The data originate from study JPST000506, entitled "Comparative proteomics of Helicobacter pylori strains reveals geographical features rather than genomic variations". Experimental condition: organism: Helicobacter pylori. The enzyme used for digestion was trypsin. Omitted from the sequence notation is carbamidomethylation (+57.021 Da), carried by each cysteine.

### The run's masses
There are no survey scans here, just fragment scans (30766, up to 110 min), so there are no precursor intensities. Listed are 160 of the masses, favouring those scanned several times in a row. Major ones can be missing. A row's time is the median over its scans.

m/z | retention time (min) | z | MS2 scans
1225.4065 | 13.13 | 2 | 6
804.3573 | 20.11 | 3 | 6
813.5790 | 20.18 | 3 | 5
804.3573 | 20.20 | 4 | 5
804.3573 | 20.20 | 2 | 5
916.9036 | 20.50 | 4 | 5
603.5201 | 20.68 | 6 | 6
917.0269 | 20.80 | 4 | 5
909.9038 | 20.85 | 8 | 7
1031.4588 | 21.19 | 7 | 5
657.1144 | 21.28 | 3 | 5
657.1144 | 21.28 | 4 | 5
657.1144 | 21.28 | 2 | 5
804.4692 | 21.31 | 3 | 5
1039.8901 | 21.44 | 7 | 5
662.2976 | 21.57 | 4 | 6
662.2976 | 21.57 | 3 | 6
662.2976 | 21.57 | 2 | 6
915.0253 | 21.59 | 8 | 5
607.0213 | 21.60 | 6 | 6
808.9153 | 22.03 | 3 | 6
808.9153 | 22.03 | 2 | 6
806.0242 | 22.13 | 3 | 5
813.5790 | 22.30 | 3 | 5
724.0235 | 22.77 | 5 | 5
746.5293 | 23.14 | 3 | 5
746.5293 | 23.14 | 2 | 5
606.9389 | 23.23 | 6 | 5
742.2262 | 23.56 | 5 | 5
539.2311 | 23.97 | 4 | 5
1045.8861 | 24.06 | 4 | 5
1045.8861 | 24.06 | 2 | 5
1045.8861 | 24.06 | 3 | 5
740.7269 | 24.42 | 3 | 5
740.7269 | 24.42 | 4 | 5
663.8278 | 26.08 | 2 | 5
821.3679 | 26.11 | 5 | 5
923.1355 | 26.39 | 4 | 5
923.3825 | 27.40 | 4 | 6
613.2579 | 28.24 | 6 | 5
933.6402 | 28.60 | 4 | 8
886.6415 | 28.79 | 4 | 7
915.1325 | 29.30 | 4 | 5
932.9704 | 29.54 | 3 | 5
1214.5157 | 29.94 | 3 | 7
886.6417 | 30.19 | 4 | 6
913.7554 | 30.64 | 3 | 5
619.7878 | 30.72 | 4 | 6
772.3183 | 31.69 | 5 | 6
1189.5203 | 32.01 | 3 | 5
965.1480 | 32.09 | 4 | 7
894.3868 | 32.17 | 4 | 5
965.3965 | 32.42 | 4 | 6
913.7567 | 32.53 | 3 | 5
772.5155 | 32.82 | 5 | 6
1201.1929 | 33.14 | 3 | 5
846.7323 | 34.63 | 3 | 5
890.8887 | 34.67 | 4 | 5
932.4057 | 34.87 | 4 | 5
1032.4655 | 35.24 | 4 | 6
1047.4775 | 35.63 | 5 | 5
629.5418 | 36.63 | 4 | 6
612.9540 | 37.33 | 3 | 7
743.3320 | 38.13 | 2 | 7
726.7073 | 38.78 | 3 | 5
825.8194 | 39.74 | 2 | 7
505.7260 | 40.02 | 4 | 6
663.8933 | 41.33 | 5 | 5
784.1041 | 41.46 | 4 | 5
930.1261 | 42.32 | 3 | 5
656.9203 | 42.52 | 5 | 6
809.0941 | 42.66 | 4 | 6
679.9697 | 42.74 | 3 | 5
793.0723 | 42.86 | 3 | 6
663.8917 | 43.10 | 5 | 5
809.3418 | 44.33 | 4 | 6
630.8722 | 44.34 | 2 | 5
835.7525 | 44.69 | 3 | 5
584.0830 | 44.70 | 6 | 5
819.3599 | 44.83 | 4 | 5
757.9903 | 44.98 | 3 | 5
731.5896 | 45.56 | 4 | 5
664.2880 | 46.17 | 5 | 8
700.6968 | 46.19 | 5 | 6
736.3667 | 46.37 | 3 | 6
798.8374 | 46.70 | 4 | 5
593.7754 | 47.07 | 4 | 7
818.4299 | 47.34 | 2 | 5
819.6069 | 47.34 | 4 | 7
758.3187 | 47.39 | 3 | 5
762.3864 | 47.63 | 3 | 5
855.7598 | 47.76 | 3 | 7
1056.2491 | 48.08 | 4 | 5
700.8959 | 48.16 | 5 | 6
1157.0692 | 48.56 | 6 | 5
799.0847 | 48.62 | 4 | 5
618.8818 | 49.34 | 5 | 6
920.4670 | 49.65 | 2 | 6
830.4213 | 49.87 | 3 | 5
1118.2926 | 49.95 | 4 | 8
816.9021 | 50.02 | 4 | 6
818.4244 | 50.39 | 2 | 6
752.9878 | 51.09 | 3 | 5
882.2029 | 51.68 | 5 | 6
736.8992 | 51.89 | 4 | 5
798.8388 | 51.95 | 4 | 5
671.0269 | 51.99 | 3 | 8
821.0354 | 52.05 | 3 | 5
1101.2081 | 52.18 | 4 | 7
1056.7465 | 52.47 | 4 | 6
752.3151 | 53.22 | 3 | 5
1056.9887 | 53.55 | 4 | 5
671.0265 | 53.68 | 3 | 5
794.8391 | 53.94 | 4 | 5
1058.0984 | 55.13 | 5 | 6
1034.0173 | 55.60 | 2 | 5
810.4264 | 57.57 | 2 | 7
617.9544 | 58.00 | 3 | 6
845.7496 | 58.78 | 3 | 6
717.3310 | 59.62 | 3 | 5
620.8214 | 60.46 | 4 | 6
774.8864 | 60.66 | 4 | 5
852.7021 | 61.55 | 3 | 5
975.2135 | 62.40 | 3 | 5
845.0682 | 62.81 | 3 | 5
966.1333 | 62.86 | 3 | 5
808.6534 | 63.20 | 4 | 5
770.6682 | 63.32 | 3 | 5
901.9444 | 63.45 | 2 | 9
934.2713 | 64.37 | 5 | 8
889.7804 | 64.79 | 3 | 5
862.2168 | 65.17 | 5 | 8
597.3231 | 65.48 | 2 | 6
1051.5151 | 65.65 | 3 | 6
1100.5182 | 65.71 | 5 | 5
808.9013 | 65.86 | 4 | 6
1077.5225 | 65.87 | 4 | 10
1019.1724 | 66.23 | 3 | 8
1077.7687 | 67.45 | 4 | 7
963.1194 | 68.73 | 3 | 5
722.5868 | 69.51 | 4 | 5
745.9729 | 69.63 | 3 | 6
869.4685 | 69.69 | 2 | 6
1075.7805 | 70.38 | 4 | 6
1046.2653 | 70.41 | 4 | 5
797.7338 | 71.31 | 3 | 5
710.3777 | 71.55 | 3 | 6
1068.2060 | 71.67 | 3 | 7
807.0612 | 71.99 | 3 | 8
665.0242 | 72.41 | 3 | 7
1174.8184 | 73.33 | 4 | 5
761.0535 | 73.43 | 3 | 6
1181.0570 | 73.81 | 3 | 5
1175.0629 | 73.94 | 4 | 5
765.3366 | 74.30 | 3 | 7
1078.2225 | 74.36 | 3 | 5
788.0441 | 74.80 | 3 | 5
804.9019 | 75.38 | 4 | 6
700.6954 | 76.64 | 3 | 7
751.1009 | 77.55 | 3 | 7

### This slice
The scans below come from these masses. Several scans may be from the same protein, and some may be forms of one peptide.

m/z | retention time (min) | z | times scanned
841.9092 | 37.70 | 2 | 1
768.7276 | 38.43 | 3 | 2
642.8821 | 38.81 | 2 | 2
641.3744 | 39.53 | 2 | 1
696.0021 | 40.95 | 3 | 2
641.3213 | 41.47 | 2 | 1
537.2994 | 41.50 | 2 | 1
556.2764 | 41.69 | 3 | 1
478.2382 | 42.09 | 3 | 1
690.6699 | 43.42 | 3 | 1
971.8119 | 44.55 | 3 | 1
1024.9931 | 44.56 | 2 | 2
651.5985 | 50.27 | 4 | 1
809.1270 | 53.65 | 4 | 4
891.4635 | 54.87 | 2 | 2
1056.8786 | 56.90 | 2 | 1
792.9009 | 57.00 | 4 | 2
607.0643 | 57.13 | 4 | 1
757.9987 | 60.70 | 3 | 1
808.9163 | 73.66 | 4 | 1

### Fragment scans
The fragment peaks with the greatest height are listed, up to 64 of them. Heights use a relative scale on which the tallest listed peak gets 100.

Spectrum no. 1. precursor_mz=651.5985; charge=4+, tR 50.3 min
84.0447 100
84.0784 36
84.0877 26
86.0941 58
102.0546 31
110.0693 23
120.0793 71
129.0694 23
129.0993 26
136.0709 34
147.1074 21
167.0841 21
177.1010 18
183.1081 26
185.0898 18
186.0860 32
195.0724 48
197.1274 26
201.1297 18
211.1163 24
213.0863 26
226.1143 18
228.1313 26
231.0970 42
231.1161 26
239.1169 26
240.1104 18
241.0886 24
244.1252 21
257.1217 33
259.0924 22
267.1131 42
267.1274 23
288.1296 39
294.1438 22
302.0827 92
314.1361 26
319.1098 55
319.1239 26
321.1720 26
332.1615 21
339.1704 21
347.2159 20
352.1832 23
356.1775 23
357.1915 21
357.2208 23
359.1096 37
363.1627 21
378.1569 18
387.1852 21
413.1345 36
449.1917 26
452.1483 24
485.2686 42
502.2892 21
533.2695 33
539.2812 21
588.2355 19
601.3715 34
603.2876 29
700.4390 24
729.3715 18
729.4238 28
Best match: RM[Oxidation]ALDLLGDENKIEFIPVEASAR
Estimated probability: 0.60
Not ruled out: n/a
Annotation: {"imm(E-18)": 84.0447, "imm(F)": 120.0793, "imm(L/I)": 86.0941, "imm(K-17)": 84.0784, "y5": 533.2695, "imm(E)": 102.0546, "b5": 603.2876, "y5^2+": 267.1274, "y4-17": 387.1852, "y7": 729.3715}

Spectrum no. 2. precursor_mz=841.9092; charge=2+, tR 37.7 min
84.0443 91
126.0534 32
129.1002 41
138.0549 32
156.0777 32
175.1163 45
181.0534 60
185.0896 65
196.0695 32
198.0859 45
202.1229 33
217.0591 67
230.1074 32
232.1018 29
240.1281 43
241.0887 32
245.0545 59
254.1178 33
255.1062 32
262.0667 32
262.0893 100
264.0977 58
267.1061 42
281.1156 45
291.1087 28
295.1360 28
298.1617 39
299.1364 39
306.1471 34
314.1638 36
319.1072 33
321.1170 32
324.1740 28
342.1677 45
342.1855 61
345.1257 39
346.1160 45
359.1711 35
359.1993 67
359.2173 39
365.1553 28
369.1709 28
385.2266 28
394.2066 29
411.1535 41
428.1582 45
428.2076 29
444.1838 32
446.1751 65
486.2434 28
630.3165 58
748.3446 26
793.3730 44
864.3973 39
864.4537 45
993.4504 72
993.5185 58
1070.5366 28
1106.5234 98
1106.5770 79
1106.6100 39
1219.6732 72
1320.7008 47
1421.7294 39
Best match: M[Oxidation]NTTILEAYAAEPSR
Estimated probability: 0.99
Not ruled out: n/a
Annotation: {"b2": 262.0893, "y10": 1106.5234, "imm(E-18)": 84.0443, "y11": 1219.6732, "y9": 993.4504, "y3": 359.1993, "b4-18": 446.1751, "y3-17": 342.1855, "b2-17": 245.0545, "y6": 630.3165, "y12": 1320.7008, "y1": 175.1163, "b2-64": 198.0859, "b3-17": 346.1160, "y7": 793.3730, "b3-64": 299.1364, "b3-18": 345.1257, "y8": 864.3973, "y13": 1421.7294, "int LEA": 314.1638, "int AAEP": 369.1709}

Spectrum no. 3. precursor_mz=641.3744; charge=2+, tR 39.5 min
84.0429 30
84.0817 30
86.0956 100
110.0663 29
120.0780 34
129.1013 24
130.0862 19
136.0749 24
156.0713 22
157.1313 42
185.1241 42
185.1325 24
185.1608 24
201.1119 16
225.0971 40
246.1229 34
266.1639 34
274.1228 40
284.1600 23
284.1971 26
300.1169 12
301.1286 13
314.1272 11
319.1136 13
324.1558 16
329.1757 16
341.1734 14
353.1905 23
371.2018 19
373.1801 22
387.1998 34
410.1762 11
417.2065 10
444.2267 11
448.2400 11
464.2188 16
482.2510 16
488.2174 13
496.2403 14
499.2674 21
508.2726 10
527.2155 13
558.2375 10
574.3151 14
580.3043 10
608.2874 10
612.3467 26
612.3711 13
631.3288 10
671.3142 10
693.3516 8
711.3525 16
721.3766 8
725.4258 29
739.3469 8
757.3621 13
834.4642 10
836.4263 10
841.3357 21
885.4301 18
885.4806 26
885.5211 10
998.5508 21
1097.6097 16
Best match: AIVICLLQSHK
Estimated probability: 0.99
Not ruled out: n/a
Annotation: {"imm(L/I)": 86.0956, "a2": 157.1313, "y2-18": 266.1639, "int ICL": 387.1998, "imm(Q-17)": 84.0429, "imm(K-17)": 84.0817, "y6": 725.4258, "y5": 612.3467, "y7": 885.4806, "b3": 284.1971, "y1-18": 129.1013, "b2": 185.1325, "y3-18": 353.1905, "y4": 499.2674, "b9": 998.5508, "y3": 371.2018, "y1-17": 130.0862, "y4-17": 482.2510, "y9": 1097.6097}

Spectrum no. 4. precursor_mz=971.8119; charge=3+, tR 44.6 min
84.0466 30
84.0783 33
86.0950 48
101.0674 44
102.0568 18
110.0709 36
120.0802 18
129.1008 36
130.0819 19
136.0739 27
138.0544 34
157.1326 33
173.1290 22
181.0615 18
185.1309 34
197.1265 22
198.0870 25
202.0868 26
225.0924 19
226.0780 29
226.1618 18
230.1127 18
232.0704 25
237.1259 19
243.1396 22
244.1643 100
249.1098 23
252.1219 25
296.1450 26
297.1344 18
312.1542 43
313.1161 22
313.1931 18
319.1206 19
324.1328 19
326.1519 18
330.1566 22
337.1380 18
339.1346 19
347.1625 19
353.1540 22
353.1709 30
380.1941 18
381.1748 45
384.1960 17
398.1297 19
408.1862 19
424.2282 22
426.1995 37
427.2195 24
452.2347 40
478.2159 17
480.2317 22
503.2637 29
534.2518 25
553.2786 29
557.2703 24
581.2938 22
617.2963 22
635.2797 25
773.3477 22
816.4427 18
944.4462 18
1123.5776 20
Best match: AIQNSIEVTNHVENGDFTQEIACVPK
Estimated probability: 0.60
Not ruled out: n/a
Annotation: {"y2": 244.1643, "imm(L/I)": 86.0950, "int VTNH": 452.2347, "y1-18": 129.1008, "imm(H)": 110.0709, "b2": 185.1309, "a2": 157.1326, "imm(K-17)": 84.0783, "imm(E-18)": 84.0466, "y4": 503.2637, "b4": 427.2195, "y5-17": 557.2703, "int TNH": 353.1540, "y1-17": 130.0819, "y7": 816.4427, "imm(E)": 102.0568, "imm(F)": 120.0802, "b3": 313.1931}

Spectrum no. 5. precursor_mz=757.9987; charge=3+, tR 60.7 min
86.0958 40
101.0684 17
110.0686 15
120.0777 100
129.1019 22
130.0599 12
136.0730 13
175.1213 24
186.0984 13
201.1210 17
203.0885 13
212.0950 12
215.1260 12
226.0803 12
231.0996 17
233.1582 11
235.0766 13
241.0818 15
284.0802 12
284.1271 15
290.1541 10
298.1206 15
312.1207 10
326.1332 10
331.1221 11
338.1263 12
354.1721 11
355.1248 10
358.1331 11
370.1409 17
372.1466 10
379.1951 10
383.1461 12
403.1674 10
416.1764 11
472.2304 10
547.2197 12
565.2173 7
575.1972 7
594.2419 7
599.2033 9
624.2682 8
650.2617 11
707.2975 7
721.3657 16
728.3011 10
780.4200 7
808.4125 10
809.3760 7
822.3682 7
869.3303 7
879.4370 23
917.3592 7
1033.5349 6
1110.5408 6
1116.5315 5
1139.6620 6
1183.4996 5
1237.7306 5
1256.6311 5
Best match: M[Oxidation]EENYDAFFTEASGFLNDR
Estimated probability: 0.80
Not ruled out: M[Oxidation]QENYDAFFTEASGFLNDR picked at isotope +1 - 0.05
Another sequence also explains some of the peaks.
Annotation for the leading candidate: {"imm(L/I)": 86.0958, "y1": 175.1213, "y8": 879.4370, "y6": 721.3657, "imm(Y)": 136.0730, "y2": 290.1541, "y7": 808.4125, "b7": 869.3303, "y11": 1256.6311}

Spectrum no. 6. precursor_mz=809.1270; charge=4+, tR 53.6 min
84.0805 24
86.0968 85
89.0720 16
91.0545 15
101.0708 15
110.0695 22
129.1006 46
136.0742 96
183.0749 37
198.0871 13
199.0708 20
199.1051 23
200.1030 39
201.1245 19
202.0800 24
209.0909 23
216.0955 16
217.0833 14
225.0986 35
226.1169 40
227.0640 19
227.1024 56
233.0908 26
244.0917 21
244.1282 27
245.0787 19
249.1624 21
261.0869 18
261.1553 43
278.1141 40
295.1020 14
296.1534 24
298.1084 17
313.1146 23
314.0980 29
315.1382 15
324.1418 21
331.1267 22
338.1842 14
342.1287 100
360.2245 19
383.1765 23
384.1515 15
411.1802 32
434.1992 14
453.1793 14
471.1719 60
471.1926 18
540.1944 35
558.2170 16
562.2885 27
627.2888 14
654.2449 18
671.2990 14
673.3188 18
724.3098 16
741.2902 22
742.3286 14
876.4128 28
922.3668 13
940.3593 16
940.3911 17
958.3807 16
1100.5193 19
Best match: AQSNPEDESLAIYNSSQDALSHWKSDVNK
Estimated probability: 0.90
Not ruled out: n/a
Annotation: {"int PED": 342.1287, "imm(Y)": 136.0742, "imm(L/I)": 86.0968, "int PEDE": 471.1719, "y1-18": 129.1006, "y2": 261.1553, "b2": 200.1030, "b2-17": 183.0749, "int SHW": 411.1802, "y2-17": 244.1282, "y5": 562.2885, "imm(K-17)": 84.0805, "b4-18": 383.1765, "int SQD-18": 313.1146, "int SQD": 331.1267, "imm(H)": 110.0695, "y3": 360.2245, "y9": 1100.5193, "b9-18": 940.3593, "b7-18": 724.3098, "b9": 958.3807, "b4-17": 384.1515, "imm(Q)": 101.0708, "int PEDESL": 671.2990, "b7": 742.3286, "int LSH": 338.1842, "b6": 627.2888}

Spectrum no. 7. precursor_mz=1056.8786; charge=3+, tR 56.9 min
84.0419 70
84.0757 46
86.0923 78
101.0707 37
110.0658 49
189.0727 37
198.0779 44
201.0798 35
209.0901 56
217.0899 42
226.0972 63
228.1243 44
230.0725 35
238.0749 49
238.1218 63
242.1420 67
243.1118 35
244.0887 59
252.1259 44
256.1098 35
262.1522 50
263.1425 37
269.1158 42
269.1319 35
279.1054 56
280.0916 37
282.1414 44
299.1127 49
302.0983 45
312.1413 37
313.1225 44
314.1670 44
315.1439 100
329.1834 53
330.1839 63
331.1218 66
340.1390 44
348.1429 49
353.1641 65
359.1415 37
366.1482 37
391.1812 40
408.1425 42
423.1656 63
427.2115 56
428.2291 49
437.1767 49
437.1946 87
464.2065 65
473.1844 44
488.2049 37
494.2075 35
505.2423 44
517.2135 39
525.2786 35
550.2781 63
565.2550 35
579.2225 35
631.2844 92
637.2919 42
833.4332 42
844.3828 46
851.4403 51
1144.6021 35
Best match: NNHAISLTPPSAYDEIGQMQASINENILK
Estimated probability: 0.60
Not ruled out: n/a
Annotation: {"b4": 437.1946, "imm(E-18)": 84.0419, "b5": 550.2781, "b8": 851.4403, "b3-18": 348.1429, "b6": 637.2919, "b8-18": 833.4332, "imm(Q)": 101.0707, "b3": 366.1482}

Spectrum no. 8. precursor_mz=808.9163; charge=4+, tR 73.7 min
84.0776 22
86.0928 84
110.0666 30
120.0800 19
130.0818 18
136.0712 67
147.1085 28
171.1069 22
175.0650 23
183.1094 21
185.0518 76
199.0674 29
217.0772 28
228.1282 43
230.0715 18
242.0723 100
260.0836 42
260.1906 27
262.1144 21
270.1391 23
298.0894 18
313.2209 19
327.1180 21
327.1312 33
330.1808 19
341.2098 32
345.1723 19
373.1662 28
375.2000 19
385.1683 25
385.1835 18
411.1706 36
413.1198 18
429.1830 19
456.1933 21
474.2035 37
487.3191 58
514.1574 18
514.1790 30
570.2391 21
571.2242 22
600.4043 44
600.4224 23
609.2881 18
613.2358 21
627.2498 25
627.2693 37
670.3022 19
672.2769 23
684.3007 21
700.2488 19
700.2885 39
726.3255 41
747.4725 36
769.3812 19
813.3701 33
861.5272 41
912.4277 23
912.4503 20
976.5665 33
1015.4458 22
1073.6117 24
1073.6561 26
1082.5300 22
Best match: DSGLDTVSVTDCHIVLGYLNPDNFLGGLIK
Estimated probability: 0.90
Not ruled out: n/a
Annotation: {"b3-18": 242.0723, "imm(L/I)": 86.0928, "b2-18": 185.0518, "y5": 487.3191, "y6": 600.4043, "int LGG": 228.1282, "b3": 260.0836, "y8": 861.5272, "y7": 747.4725, "int NPD": 327.1312, "y9": 976.5665, "int LGGL": 341.2098, "b4": 373.1662, "y1": 147.1085, "y2": 260.1906, "y10": 1073.6117, "a2": 175.0650, "imm(K-17)": 84.0776, "b6-18": 571.2242, "b7-18": 670.3022, "int NFL": 375.2000, "imm(F)": 120.0800, "a4": 345.1723, "y1-17": 130.0818, "int DCH": 413.1198}

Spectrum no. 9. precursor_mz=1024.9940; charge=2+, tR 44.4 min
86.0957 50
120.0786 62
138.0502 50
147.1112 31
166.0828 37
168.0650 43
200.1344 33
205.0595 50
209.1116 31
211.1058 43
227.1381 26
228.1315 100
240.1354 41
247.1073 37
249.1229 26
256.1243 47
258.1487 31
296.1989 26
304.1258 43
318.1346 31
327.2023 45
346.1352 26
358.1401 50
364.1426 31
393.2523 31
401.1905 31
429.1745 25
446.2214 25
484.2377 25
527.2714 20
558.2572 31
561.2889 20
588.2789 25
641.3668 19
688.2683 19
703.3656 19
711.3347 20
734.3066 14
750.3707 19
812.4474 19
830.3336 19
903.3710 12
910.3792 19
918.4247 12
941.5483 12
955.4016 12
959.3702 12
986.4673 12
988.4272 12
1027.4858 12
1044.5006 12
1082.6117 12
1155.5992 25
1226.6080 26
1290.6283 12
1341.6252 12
Best match: VQVM[Oxidation]GIDAGGTM[Oxidation]TDTFFVK
Estimated probability: 0.90
Not ruled out: n/a
Annotation: {"b2": 228.1315, "imm(F)": 120.0786, "imm(L/I)": 86.0957, "b3": 327.2023, "b2-17": 211.1058, "a2": 200.1344, "int TDT": 318.1346, "y3": 393.2523, "y1": 147.1112, "y12-64": 1226.6080, "y5": 641.3668, "y8-18": 986.4673, "b11-18": 1027.4858, "y12": 1290.6283, "y13-64": 1341.6252}

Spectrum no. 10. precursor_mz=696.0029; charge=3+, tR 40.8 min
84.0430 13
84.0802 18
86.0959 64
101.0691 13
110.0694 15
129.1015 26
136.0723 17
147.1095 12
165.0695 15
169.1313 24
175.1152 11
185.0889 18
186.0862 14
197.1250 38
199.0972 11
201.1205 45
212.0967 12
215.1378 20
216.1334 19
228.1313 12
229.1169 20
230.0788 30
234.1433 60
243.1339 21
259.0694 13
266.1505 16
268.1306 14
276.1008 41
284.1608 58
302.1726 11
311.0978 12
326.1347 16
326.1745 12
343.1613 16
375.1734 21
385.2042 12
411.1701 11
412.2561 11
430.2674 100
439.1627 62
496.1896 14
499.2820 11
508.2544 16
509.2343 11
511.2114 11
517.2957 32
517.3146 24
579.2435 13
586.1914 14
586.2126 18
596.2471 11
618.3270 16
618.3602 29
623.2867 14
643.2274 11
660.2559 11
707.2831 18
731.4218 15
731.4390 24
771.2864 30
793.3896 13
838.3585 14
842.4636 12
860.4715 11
Best match: M[Oxidation]QYM[Oxidation]GQLNDLEITSPVSK
Estimated probability: 0.99
Not ruled out: n/a
Annotation: {"y4": 430.2674, "imm(L/I)": 86.0959, "b3": 439.1627, "y2": 234.1433, "int SPV": 284.1608, "int DL-28": 201.1205, "b2": 276.1008, "int PV": 197.1250, "y5": 517.2957, "b6": 771.2864, "int ND": 230.0788, "y6": 618.3602, "y1-18": 129.1015, "int PV-28": 169.1313, "int LE": 243.1339, "int IT": 215.1378, "int DL": 229.1169, "y2-18": 216.1334, "imm(K-17)": 84.0802, "int SP": 185.0889, "b6-64": 707.2831, "int SPV-18": 266.1505, "int LND": 343.1613, "y7": 731.4218, "int QYM[Oxidation]G": 496.1896, "int GQ": 186.0862, "b4": 586.1914, "b2-17": 259.0694, "imm(E-18)": 84.0430, "imm(Q)": 101.0691, "int LN": 228.1313, "y1": 147.1095, "int TSPV": 385.2042, "y8-18": 842.4636, "y4-18": 412.2561, "y5-18": 499.2820, "y8": 860.4715, "a3": 411.1701, "b5": 643.2274, "int ITS": 302.1726}

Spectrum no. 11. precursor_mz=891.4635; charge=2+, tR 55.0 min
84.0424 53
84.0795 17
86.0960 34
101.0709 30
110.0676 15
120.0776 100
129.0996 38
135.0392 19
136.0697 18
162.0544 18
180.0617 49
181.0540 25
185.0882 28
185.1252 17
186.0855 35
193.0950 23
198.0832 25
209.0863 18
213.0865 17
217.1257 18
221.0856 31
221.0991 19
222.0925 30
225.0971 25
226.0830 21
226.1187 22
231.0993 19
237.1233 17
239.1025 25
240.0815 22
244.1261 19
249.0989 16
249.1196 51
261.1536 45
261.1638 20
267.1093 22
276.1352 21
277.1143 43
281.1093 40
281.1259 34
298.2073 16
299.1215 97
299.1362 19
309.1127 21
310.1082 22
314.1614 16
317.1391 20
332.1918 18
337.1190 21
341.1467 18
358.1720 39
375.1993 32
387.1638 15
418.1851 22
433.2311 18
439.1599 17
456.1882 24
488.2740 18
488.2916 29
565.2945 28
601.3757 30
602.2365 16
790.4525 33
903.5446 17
Best match: FEQNTETFLALLNNK
Estimated probability: 0.90
Not ruled out: n/a
Annotation: {"a1": 120.0776, "imm(E-18)": 84.0424, "a2": 249.1196, "y2": 261.1536, "b2": 277.1143, "y3-17": 358.1720, "y1-18": 129.0996, "imm(L/I)": 86.0960, "y3": 375.1993, "imm(Q)": 101.0709, "y5": 601.3757, "y2-17": 244.1261, "y4": 488.2740, "int FLA": 332.1918, "imm(K-17)": 84.0795, "b5-18": 602.2365, "int LAL": 298.2073, "b3-18": 387.1638}

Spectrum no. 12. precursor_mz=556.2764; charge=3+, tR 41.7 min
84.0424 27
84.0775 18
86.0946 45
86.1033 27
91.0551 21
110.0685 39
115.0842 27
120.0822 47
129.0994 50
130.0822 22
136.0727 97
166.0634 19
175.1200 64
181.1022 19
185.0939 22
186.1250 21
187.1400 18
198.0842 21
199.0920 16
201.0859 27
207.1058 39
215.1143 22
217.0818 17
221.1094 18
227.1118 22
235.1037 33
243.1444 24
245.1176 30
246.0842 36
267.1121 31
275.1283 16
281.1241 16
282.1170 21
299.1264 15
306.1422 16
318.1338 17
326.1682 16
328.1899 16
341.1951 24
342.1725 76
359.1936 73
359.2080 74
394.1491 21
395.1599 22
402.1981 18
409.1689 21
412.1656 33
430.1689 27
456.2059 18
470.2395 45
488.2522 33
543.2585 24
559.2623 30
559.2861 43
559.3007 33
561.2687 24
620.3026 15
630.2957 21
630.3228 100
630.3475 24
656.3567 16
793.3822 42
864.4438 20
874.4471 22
Relative to scan 2, the neutral mass is about 16.00 Da lighter. The peaks in common include scan 2's y1, y3, y6 and y7.
Best match: MNTTILEAYAAEPSR
Estimated probability: 0.99
Not ruled out: n/a
Annotation: {"y6": 630.3228, "y3-17": 342.1725, "y3": 359.2080, "y1": 175.1200, "y4-18": 470.2395, "imm(L/I)": 86.0946, "y5": 559.2861, "y7": 793.3822, "b2": 246.0842, "y4": 488.2522, "y2-17": 245.1176, "imm(E-18)": 84.0424, "b4-18": 430.1689, "b5-18": 543.2585, "b5": 561.2687, "y3-18": 341.1951, "b8": 874.4471, "y8": 864.4438, "int AYA": 306.1422, "b6-18": 656.3567}

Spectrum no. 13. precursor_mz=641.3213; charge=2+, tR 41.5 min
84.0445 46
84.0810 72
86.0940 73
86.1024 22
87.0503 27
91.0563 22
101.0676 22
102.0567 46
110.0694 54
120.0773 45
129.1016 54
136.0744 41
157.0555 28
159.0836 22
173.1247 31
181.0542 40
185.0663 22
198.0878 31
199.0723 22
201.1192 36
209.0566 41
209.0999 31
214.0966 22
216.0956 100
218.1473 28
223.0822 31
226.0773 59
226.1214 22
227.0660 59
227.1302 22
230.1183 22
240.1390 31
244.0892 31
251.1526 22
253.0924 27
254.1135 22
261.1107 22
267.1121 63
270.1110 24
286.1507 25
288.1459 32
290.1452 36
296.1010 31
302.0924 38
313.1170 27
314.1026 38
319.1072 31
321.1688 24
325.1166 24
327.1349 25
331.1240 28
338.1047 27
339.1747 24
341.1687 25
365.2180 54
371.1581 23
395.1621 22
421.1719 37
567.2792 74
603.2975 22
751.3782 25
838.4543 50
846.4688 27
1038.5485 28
Best match: NESLSALSDFAK
Estimated probability: 0.99
Not ruled out: n/a
Annotation: {"a2": 216.0956, "y5": 567.2792, "imm(L/I)": 86.0940, "imm(K-17)": 84.0810, "b2-18": 226.0773, "b2-17": 227.0660, "y1-18": 129.1016, "y3": 365.2180, "y8": 838.4543, "imm(E-18)": 84.0445, "imm(E)": 102.0567, "b3-17": 314.1026, "int SDFA": 421.1719, "y2-17": 201.1192, "b2": 244.0892, "y2": 218.1473, "y10": 1038.5485, "b3": 331.1240, "b3-18": 313.1170, "y7": 751.3782}

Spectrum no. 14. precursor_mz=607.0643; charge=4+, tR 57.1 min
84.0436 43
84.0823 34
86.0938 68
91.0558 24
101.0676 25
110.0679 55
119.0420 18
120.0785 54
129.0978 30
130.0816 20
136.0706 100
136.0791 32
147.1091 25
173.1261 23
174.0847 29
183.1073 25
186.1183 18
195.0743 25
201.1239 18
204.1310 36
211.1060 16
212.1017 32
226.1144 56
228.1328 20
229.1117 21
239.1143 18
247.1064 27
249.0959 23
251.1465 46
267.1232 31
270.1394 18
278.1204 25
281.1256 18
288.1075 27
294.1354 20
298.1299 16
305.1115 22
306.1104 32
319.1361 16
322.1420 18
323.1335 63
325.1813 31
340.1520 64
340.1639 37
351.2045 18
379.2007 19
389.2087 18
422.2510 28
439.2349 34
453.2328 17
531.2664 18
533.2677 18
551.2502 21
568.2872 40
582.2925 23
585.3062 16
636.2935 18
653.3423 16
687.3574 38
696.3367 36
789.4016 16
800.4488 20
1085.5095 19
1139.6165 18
Best match: NPQVEQYLNSLTTHLHQAFGK
Estimated probability: 0.99
Not ruled out: n/a
Annotation: {"imm(L/I)": 86.0938, "b3-17": 323.1335, "imm(F)": 120.0785, "imm(E-18)": 84.0436, "b5": 568.2872, "y6": 687.3574, "b3": 340.1639, "y2": 204.1310, "b6": 696.3367, "imm(K-17)": 84.0823, "b4": 439.2349, "b2": 212.1017, "imm(Y)": 136.0791, "y4": 422.2510, "y1": 147.1091, "b2-17": 195.0743, "int PQVEQ": 582.2925, "b5-17": 551.2502, "y1-17": 130.0816, "y7": 800.4488, "y5-17": 533.2677, "b3-18": 322.1420, "y3": 351.2045, "y10": 1139.6165}

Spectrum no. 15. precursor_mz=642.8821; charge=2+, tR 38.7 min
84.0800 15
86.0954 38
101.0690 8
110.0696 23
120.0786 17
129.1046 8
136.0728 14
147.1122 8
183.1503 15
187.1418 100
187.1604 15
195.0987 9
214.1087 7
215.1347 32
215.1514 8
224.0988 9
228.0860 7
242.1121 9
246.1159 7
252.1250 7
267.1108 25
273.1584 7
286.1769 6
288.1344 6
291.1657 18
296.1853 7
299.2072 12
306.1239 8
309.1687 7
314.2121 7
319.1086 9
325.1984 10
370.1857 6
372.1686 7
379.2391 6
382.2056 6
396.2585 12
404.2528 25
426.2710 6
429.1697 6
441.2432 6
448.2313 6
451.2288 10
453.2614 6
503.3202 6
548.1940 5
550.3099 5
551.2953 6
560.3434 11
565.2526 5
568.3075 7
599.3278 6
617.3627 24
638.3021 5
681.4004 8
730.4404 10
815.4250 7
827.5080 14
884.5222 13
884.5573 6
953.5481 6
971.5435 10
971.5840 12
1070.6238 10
Best match: TIVSGPIGGVIGSK
Estimated probability: 0.99
Not ruled out: n/a
Annotation: {"a2": 187.1418, "imm(L/I)": 86.0954, "b2": 215.1347, "y4": 404.2528, "y7": 617.3627, "y3": 291.1657, "imm(K-17)": 84.0800, "y9": 827.5080, "y10": 884.5222, "y6": 560.3434, "y8": 730.4404, "y11": 971.5435, "y12": 1070.6238, "int SGP": 242.1121, "y1-18": 129.1046, "y1": 147.1122, "y3-18": 273.1584, "b3": 314.2121, "y5": 503.3202, "y11-18": 953.5481}

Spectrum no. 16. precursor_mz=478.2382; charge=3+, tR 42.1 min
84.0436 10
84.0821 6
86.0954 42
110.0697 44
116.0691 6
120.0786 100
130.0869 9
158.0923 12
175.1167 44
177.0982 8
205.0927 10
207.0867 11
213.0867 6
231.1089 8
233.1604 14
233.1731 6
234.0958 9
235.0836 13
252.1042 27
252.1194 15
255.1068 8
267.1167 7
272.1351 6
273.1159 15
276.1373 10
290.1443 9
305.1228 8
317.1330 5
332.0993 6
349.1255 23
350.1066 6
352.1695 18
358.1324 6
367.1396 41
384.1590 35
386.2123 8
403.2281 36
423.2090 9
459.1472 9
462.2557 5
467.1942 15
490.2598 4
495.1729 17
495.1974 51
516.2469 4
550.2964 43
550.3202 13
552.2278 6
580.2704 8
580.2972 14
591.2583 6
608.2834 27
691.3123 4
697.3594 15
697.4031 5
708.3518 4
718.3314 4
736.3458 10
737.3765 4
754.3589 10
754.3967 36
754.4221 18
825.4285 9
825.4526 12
Best match: HNDQIAGFFIDR
Estimated probability: 0.99
Not ruled out: n/a
Annotation: {"imm(F)": 120.0786, "b4": 495.1974, "y1": 175.1167, "imm(H)": 110.0697, "y4": 550.2964, "imm(L/I)": 86.0954, "b3": 367.1396, "y6": 754.3967, "y3": 403.2281, "b2": 252.1042, "b5": 608.2834, "b3-18": 349.1255, "int GFF": 352.1695, "y5": 697.3594, "a4": 467.1942, "y2-17": 273.1159, "b2-17": 235.0836, "y1-17": 158.0923, "b7": 736.3458, "imm(Q-17)": 84.0436, "int AGF": 276.1373, "b2-18": 234.0958, "y2": 290.1443, "y7": 825.4285, "int AGFF": 423.2090, "y3-17": 386.2123, "y2-18": 272.1351, "b3-17": 350.1066, "int NDQ": 358.1324, "b5-17": 591.2583, "b7-18": 718.3314, "y6-17": 737.3765, "a7": 708.3518}

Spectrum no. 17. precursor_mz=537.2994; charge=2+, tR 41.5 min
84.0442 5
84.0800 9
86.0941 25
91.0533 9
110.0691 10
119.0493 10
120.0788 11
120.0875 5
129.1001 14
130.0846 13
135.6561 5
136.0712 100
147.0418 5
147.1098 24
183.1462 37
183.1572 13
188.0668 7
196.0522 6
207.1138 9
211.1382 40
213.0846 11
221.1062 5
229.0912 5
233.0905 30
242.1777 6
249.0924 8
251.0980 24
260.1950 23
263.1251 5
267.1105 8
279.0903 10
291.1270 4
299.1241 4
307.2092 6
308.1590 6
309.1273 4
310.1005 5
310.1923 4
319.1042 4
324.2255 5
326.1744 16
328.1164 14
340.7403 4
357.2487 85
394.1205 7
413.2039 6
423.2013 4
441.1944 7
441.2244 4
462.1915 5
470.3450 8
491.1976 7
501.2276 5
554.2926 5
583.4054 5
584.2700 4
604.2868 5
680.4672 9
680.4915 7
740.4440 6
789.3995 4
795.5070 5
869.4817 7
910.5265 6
Best match: YDDPLIPLK
Estimated probability: 0.99
Not ruled out: n/a
Annotation: {"a1": 136.0712, "y3": 357.2487, "imm(L/I)": 86.0941, "y1": 147.1098, "a2": 251.0980, "y2": 260.1950, "int DPL": 326.1744, "int DDP": 328.1164, "y1-18": 129.1001, "y1-17": 130.0846, "int DP": 213.0846, "b2": 279.0903, "y6": 680.4672, "imm(K-17)": 84.0800, "y4": 470.3450, "b3": 394.1205, "int DDPL": 441.1944, "y8": 910.5265, "int PLI": 324.2255, "y7": 795.5070, "y5": 583.4054, "y6^2+": 340.7403}

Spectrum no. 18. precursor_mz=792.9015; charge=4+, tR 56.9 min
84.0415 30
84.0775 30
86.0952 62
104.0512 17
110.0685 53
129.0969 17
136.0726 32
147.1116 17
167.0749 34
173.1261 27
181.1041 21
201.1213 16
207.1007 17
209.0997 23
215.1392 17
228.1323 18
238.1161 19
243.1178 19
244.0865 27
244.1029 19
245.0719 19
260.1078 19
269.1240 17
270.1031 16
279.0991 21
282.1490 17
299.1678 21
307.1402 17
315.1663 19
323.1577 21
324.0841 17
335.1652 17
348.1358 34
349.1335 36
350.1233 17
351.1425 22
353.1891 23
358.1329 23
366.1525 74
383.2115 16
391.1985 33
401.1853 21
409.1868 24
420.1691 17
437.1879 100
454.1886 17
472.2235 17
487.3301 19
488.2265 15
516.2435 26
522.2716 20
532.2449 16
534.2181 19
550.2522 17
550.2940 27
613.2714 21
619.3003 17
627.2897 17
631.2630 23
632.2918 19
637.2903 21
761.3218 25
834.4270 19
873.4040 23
Best match: NNHAISLTPPSAYDEIGQMQASINENILK
Estimated probability: 0.60
Not ruled out: n/a
Annotation: {"b4": 437.1879, "b3": 366.1525, "imm(L/I)": 86.0952, "imm(H)": 110.0685, "b3-17": 349.1335, "b3-18": 348.1358, "imm(E-18)": 84.0415, "b5": 550.2940, "int PPSAY": 516.2435, "int NEN": 358.1329, "int PPSAYD": 631.2630, "b6": 637.2903, "int IGQ": 299.1678, "a5": 522.2716, "y4": 487.3301, "int PSAYD": 534.2181, "b8-17": 834.4270, "int SIN": 315.1663, "imm(M)": 104.0512, "y1": 147.1116, "int PPS": 282.1490, "b4-17": 420.1691, "b6-18": 619.3003, "b5-18": 532.2449}

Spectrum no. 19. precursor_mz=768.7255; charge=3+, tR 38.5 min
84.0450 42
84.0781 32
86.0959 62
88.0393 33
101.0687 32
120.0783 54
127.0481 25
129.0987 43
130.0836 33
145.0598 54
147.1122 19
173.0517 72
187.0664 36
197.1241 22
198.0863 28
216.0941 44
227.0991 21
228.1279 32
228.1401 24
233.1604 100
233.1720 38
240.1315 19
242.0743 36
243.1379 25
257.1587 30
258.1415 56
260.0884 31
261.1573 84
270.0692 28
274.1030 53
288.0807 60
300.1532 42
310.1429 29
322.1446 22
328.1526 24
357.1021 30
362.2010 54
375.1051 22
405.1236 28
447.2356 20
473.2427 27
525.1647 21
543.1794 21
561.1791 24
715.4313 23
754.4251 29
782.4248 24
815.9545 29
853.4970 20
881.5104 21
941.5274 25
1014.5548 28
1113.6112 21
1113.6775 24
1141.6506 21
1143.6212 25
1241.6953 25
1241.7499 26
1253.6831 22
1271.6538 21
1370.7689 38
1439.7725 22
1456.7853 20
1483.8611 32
Best match: DGDSGEIFIVQARPETVQSQK
Estimated probability: 0.99
Not ruled out: n/a
Annotation: {"b2": 173.0517, "imm(L/I)": 86.0959, "b3": 288.0807, "y2-17": 258.1415, "imm(F)": 120.0783, "a2": 145.0598, "y3": 362.2010, "int SGE": 274.1030, "y1-18": 129.0987, "int GEI": 300.1532, "imm(E-18)": 84.0450, "y12": 1370.7689, "a1": 88.0393, "y1-17": 130.0836, "y13": 1483.8611, "imm(K-17)": 84.0781, "imm(Q)": 101.0687, "a3": 260.0884, "b4-18": 357.1021, "y2-18": 257.1587, "int PET-18": 310.1429, "y14^2+": 815.9545, "b3-18": 270.0692, "y4-17": 473.2427, "y10": 1143.6212, "int PET": 328.1526, "b6": 561.1791, "b4": 375.1051, "y11-18": 1253.6831, "b6-18": 543.1794, "y11": 1271.6538, "y1": 147.1122}

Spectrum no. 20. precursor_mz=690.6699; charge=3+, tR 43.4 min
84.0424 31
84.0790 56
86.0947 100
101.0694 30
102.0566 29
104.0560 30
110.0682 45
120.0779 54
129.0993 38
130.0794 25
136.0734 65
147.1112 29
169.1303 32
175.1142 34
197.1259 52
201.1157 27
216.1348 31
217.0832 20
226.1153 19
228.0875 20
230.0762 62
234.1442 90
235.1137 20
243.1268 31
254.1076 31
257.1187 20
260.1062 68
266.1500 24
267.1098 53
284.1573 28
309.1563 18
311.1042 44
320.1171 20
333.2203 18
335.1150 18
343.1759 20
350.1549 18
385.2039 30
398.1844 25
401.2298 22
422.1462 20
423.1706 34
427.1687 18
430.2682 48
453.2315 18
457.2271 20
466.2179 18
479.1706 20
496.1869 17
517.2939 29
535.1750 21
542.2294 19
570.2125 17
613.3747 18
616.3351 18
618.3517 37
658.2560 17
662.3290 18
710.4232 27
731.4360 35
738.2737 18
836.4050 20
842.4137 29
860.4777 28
Against scan 10, this peptide measures about 16.00 Da lighter. Recurring here: that scan's y1, y2, y4, y5, y6, y7 and y8. Shifted by that mass: that scan's b2 to 260.1062, b3 to 423.1706.
Best match: MQYM[Oxidation]GQLNDLEITSPVSK
Estimated probability: 0.99
Not ruled out: n/a
Annotation: {"imm(L/I)": 86.0947, "y2": 234.1442, "b2": 260.1062, "imm(Y)": 136.0734, "imm(K-17)": 84.0790, "y4": 430.2682, "y6": 618.3517, "y7": 731.4360, "b3": 423.1706, "imm(E-18)": 84.0424, "y2-18": 216.1348, "imm(Q)": 101.0694, "a1": 104.0560, "int TSPV": 385.2039, "y5": 517.2939, "imm(E)": 102.0566, "y1": 147.1112, "int SPV": 284.1573, "y8": 860.4777, "int SPV-18": 266.1500, "y3": 333.2203, "b6-17": 738.2737, "int QYM[Oxidation]G": 496.1869, "b4": 570.2125}

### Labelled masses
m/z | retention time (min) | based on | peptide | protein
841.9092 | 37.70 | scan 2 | M[Oxidation]NTTILEAYAAEPSR | Hydantoinase/oxoprolinase family protein (A0ABD7CCN3)
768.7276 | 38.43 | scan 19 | DGDSGEIFIVQARPETVQSQK | a variant or close relative of ppsA
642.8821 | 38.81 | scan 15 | TIVSGPIGGVIGSK | Hydantoinase/oxoprolinase family protein (A0ABD7CCN3)
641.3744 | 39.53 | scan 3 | AIVICLLQSHK | Hydantoinase/oxoprolinase family protein (A0ABD7CCN3)
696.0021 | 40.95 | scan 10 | M[Oxidation]QYM[Oxidation]GQLNDLEITSPVSK | Hydantoinase/oxoprolinase family protein (A0ABD7CCN3)
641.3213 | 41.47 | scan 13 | NESLSALSDFAK | Carbon-nitrogen hydrolase family protein (A0A7K1NYI6)
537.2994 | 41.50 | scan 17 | YDDPLIPLK | Hydantoinase/oxoprolinase family protein (A0ABD7CCN3)
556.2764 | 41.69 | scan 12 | MNTTILEAYAAEPSR | Hydantoinase/oxoprolinase family protein (A0ABD7CCN3)
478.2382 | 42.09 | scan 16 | HNDQIAGFFIDR | cheW
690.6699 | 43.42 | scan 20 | MQYM[Oxidation]GQLNDLEITSPVSK | Hydantoinase/oxoprolinase family protein (A0ABD7CCN3)
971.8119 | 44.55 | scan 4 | AIQNSIEVTNHVENGDFTQEIACVPK (uncertain) | Methyl-accepting chemotaxis protein (A0A7K1NZ06), if the peptide is right
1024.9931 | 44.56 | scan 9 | VQVM[Oxidation]GIDAGGTM[Oxidation]TDTFFVK | Hydantoinase/oxoprolinase family protein (A0ABD7CCN3)
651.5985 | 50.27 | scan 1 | RM[Oxidation]ALDLLGDENKIEFIPVEASAR (uncertain) | Transporter substrate-binding domain-containing protein (A0AAE7TR87), if the peptide is right
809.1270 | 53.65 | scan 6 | AQSNPEDESLAIYNSSQDALSHWKSDVNK | Hydantoinase/oxoprolinase family protein (A0ABD7CCN3)
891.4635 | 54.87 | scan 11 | FEQNTETFLALLNNK | Transporter substrate-binding domain-containing protein (A0AAE7TR87)
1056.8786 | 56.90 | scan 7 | NNHAISLTPPSAYDEIGQMQASINENILK (uncertain) | a variant or close relative of Methyl-accepting chemotaxis protein (A0A7K1NZ06), if the peptide is right
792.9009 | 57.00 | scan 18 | NNHAISLTPPSAYDEIGQMQASINENILK (uncertain) | a variant or close relative of Methyl-accepting chemotaxis protein (A0A7K1NZ06), if the peptide is right
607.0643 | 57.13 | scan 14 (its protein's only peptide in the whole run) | NPQVEQYLNSLTTHLHQAFGK | NAD(P)H-dependent oxidoreductase (A0A5M8VN75) (rests on one peptide)
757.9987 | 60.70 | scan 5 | M[Oxidation]EENYDAFFTEASGFLNDR (uncertain) | a variant or close relative of D-lactate dehydrogenase (cytochrome) (A0AAE7ATE6), if the peptide is right
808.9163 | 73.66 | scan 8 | DSGLDTVSVTDCHIVLGYLNPDNFLGGLIK | Hydantoinase/oxoprolinase family protein (A0ABD7CCN3)

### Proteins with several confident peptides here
- Scans 2, 3, 6, 8, 9, 10, 12, 15, 17 and 20: 8 peptides of Hydantoinase/oxoprolinase family protein (HGK51_03390, A0ABD7CCN3). These scans cover residues 6-24, 34-62, 126-134, 172-182, 223-237, 276-289, 377-406 and 566-583 of its 713 residues.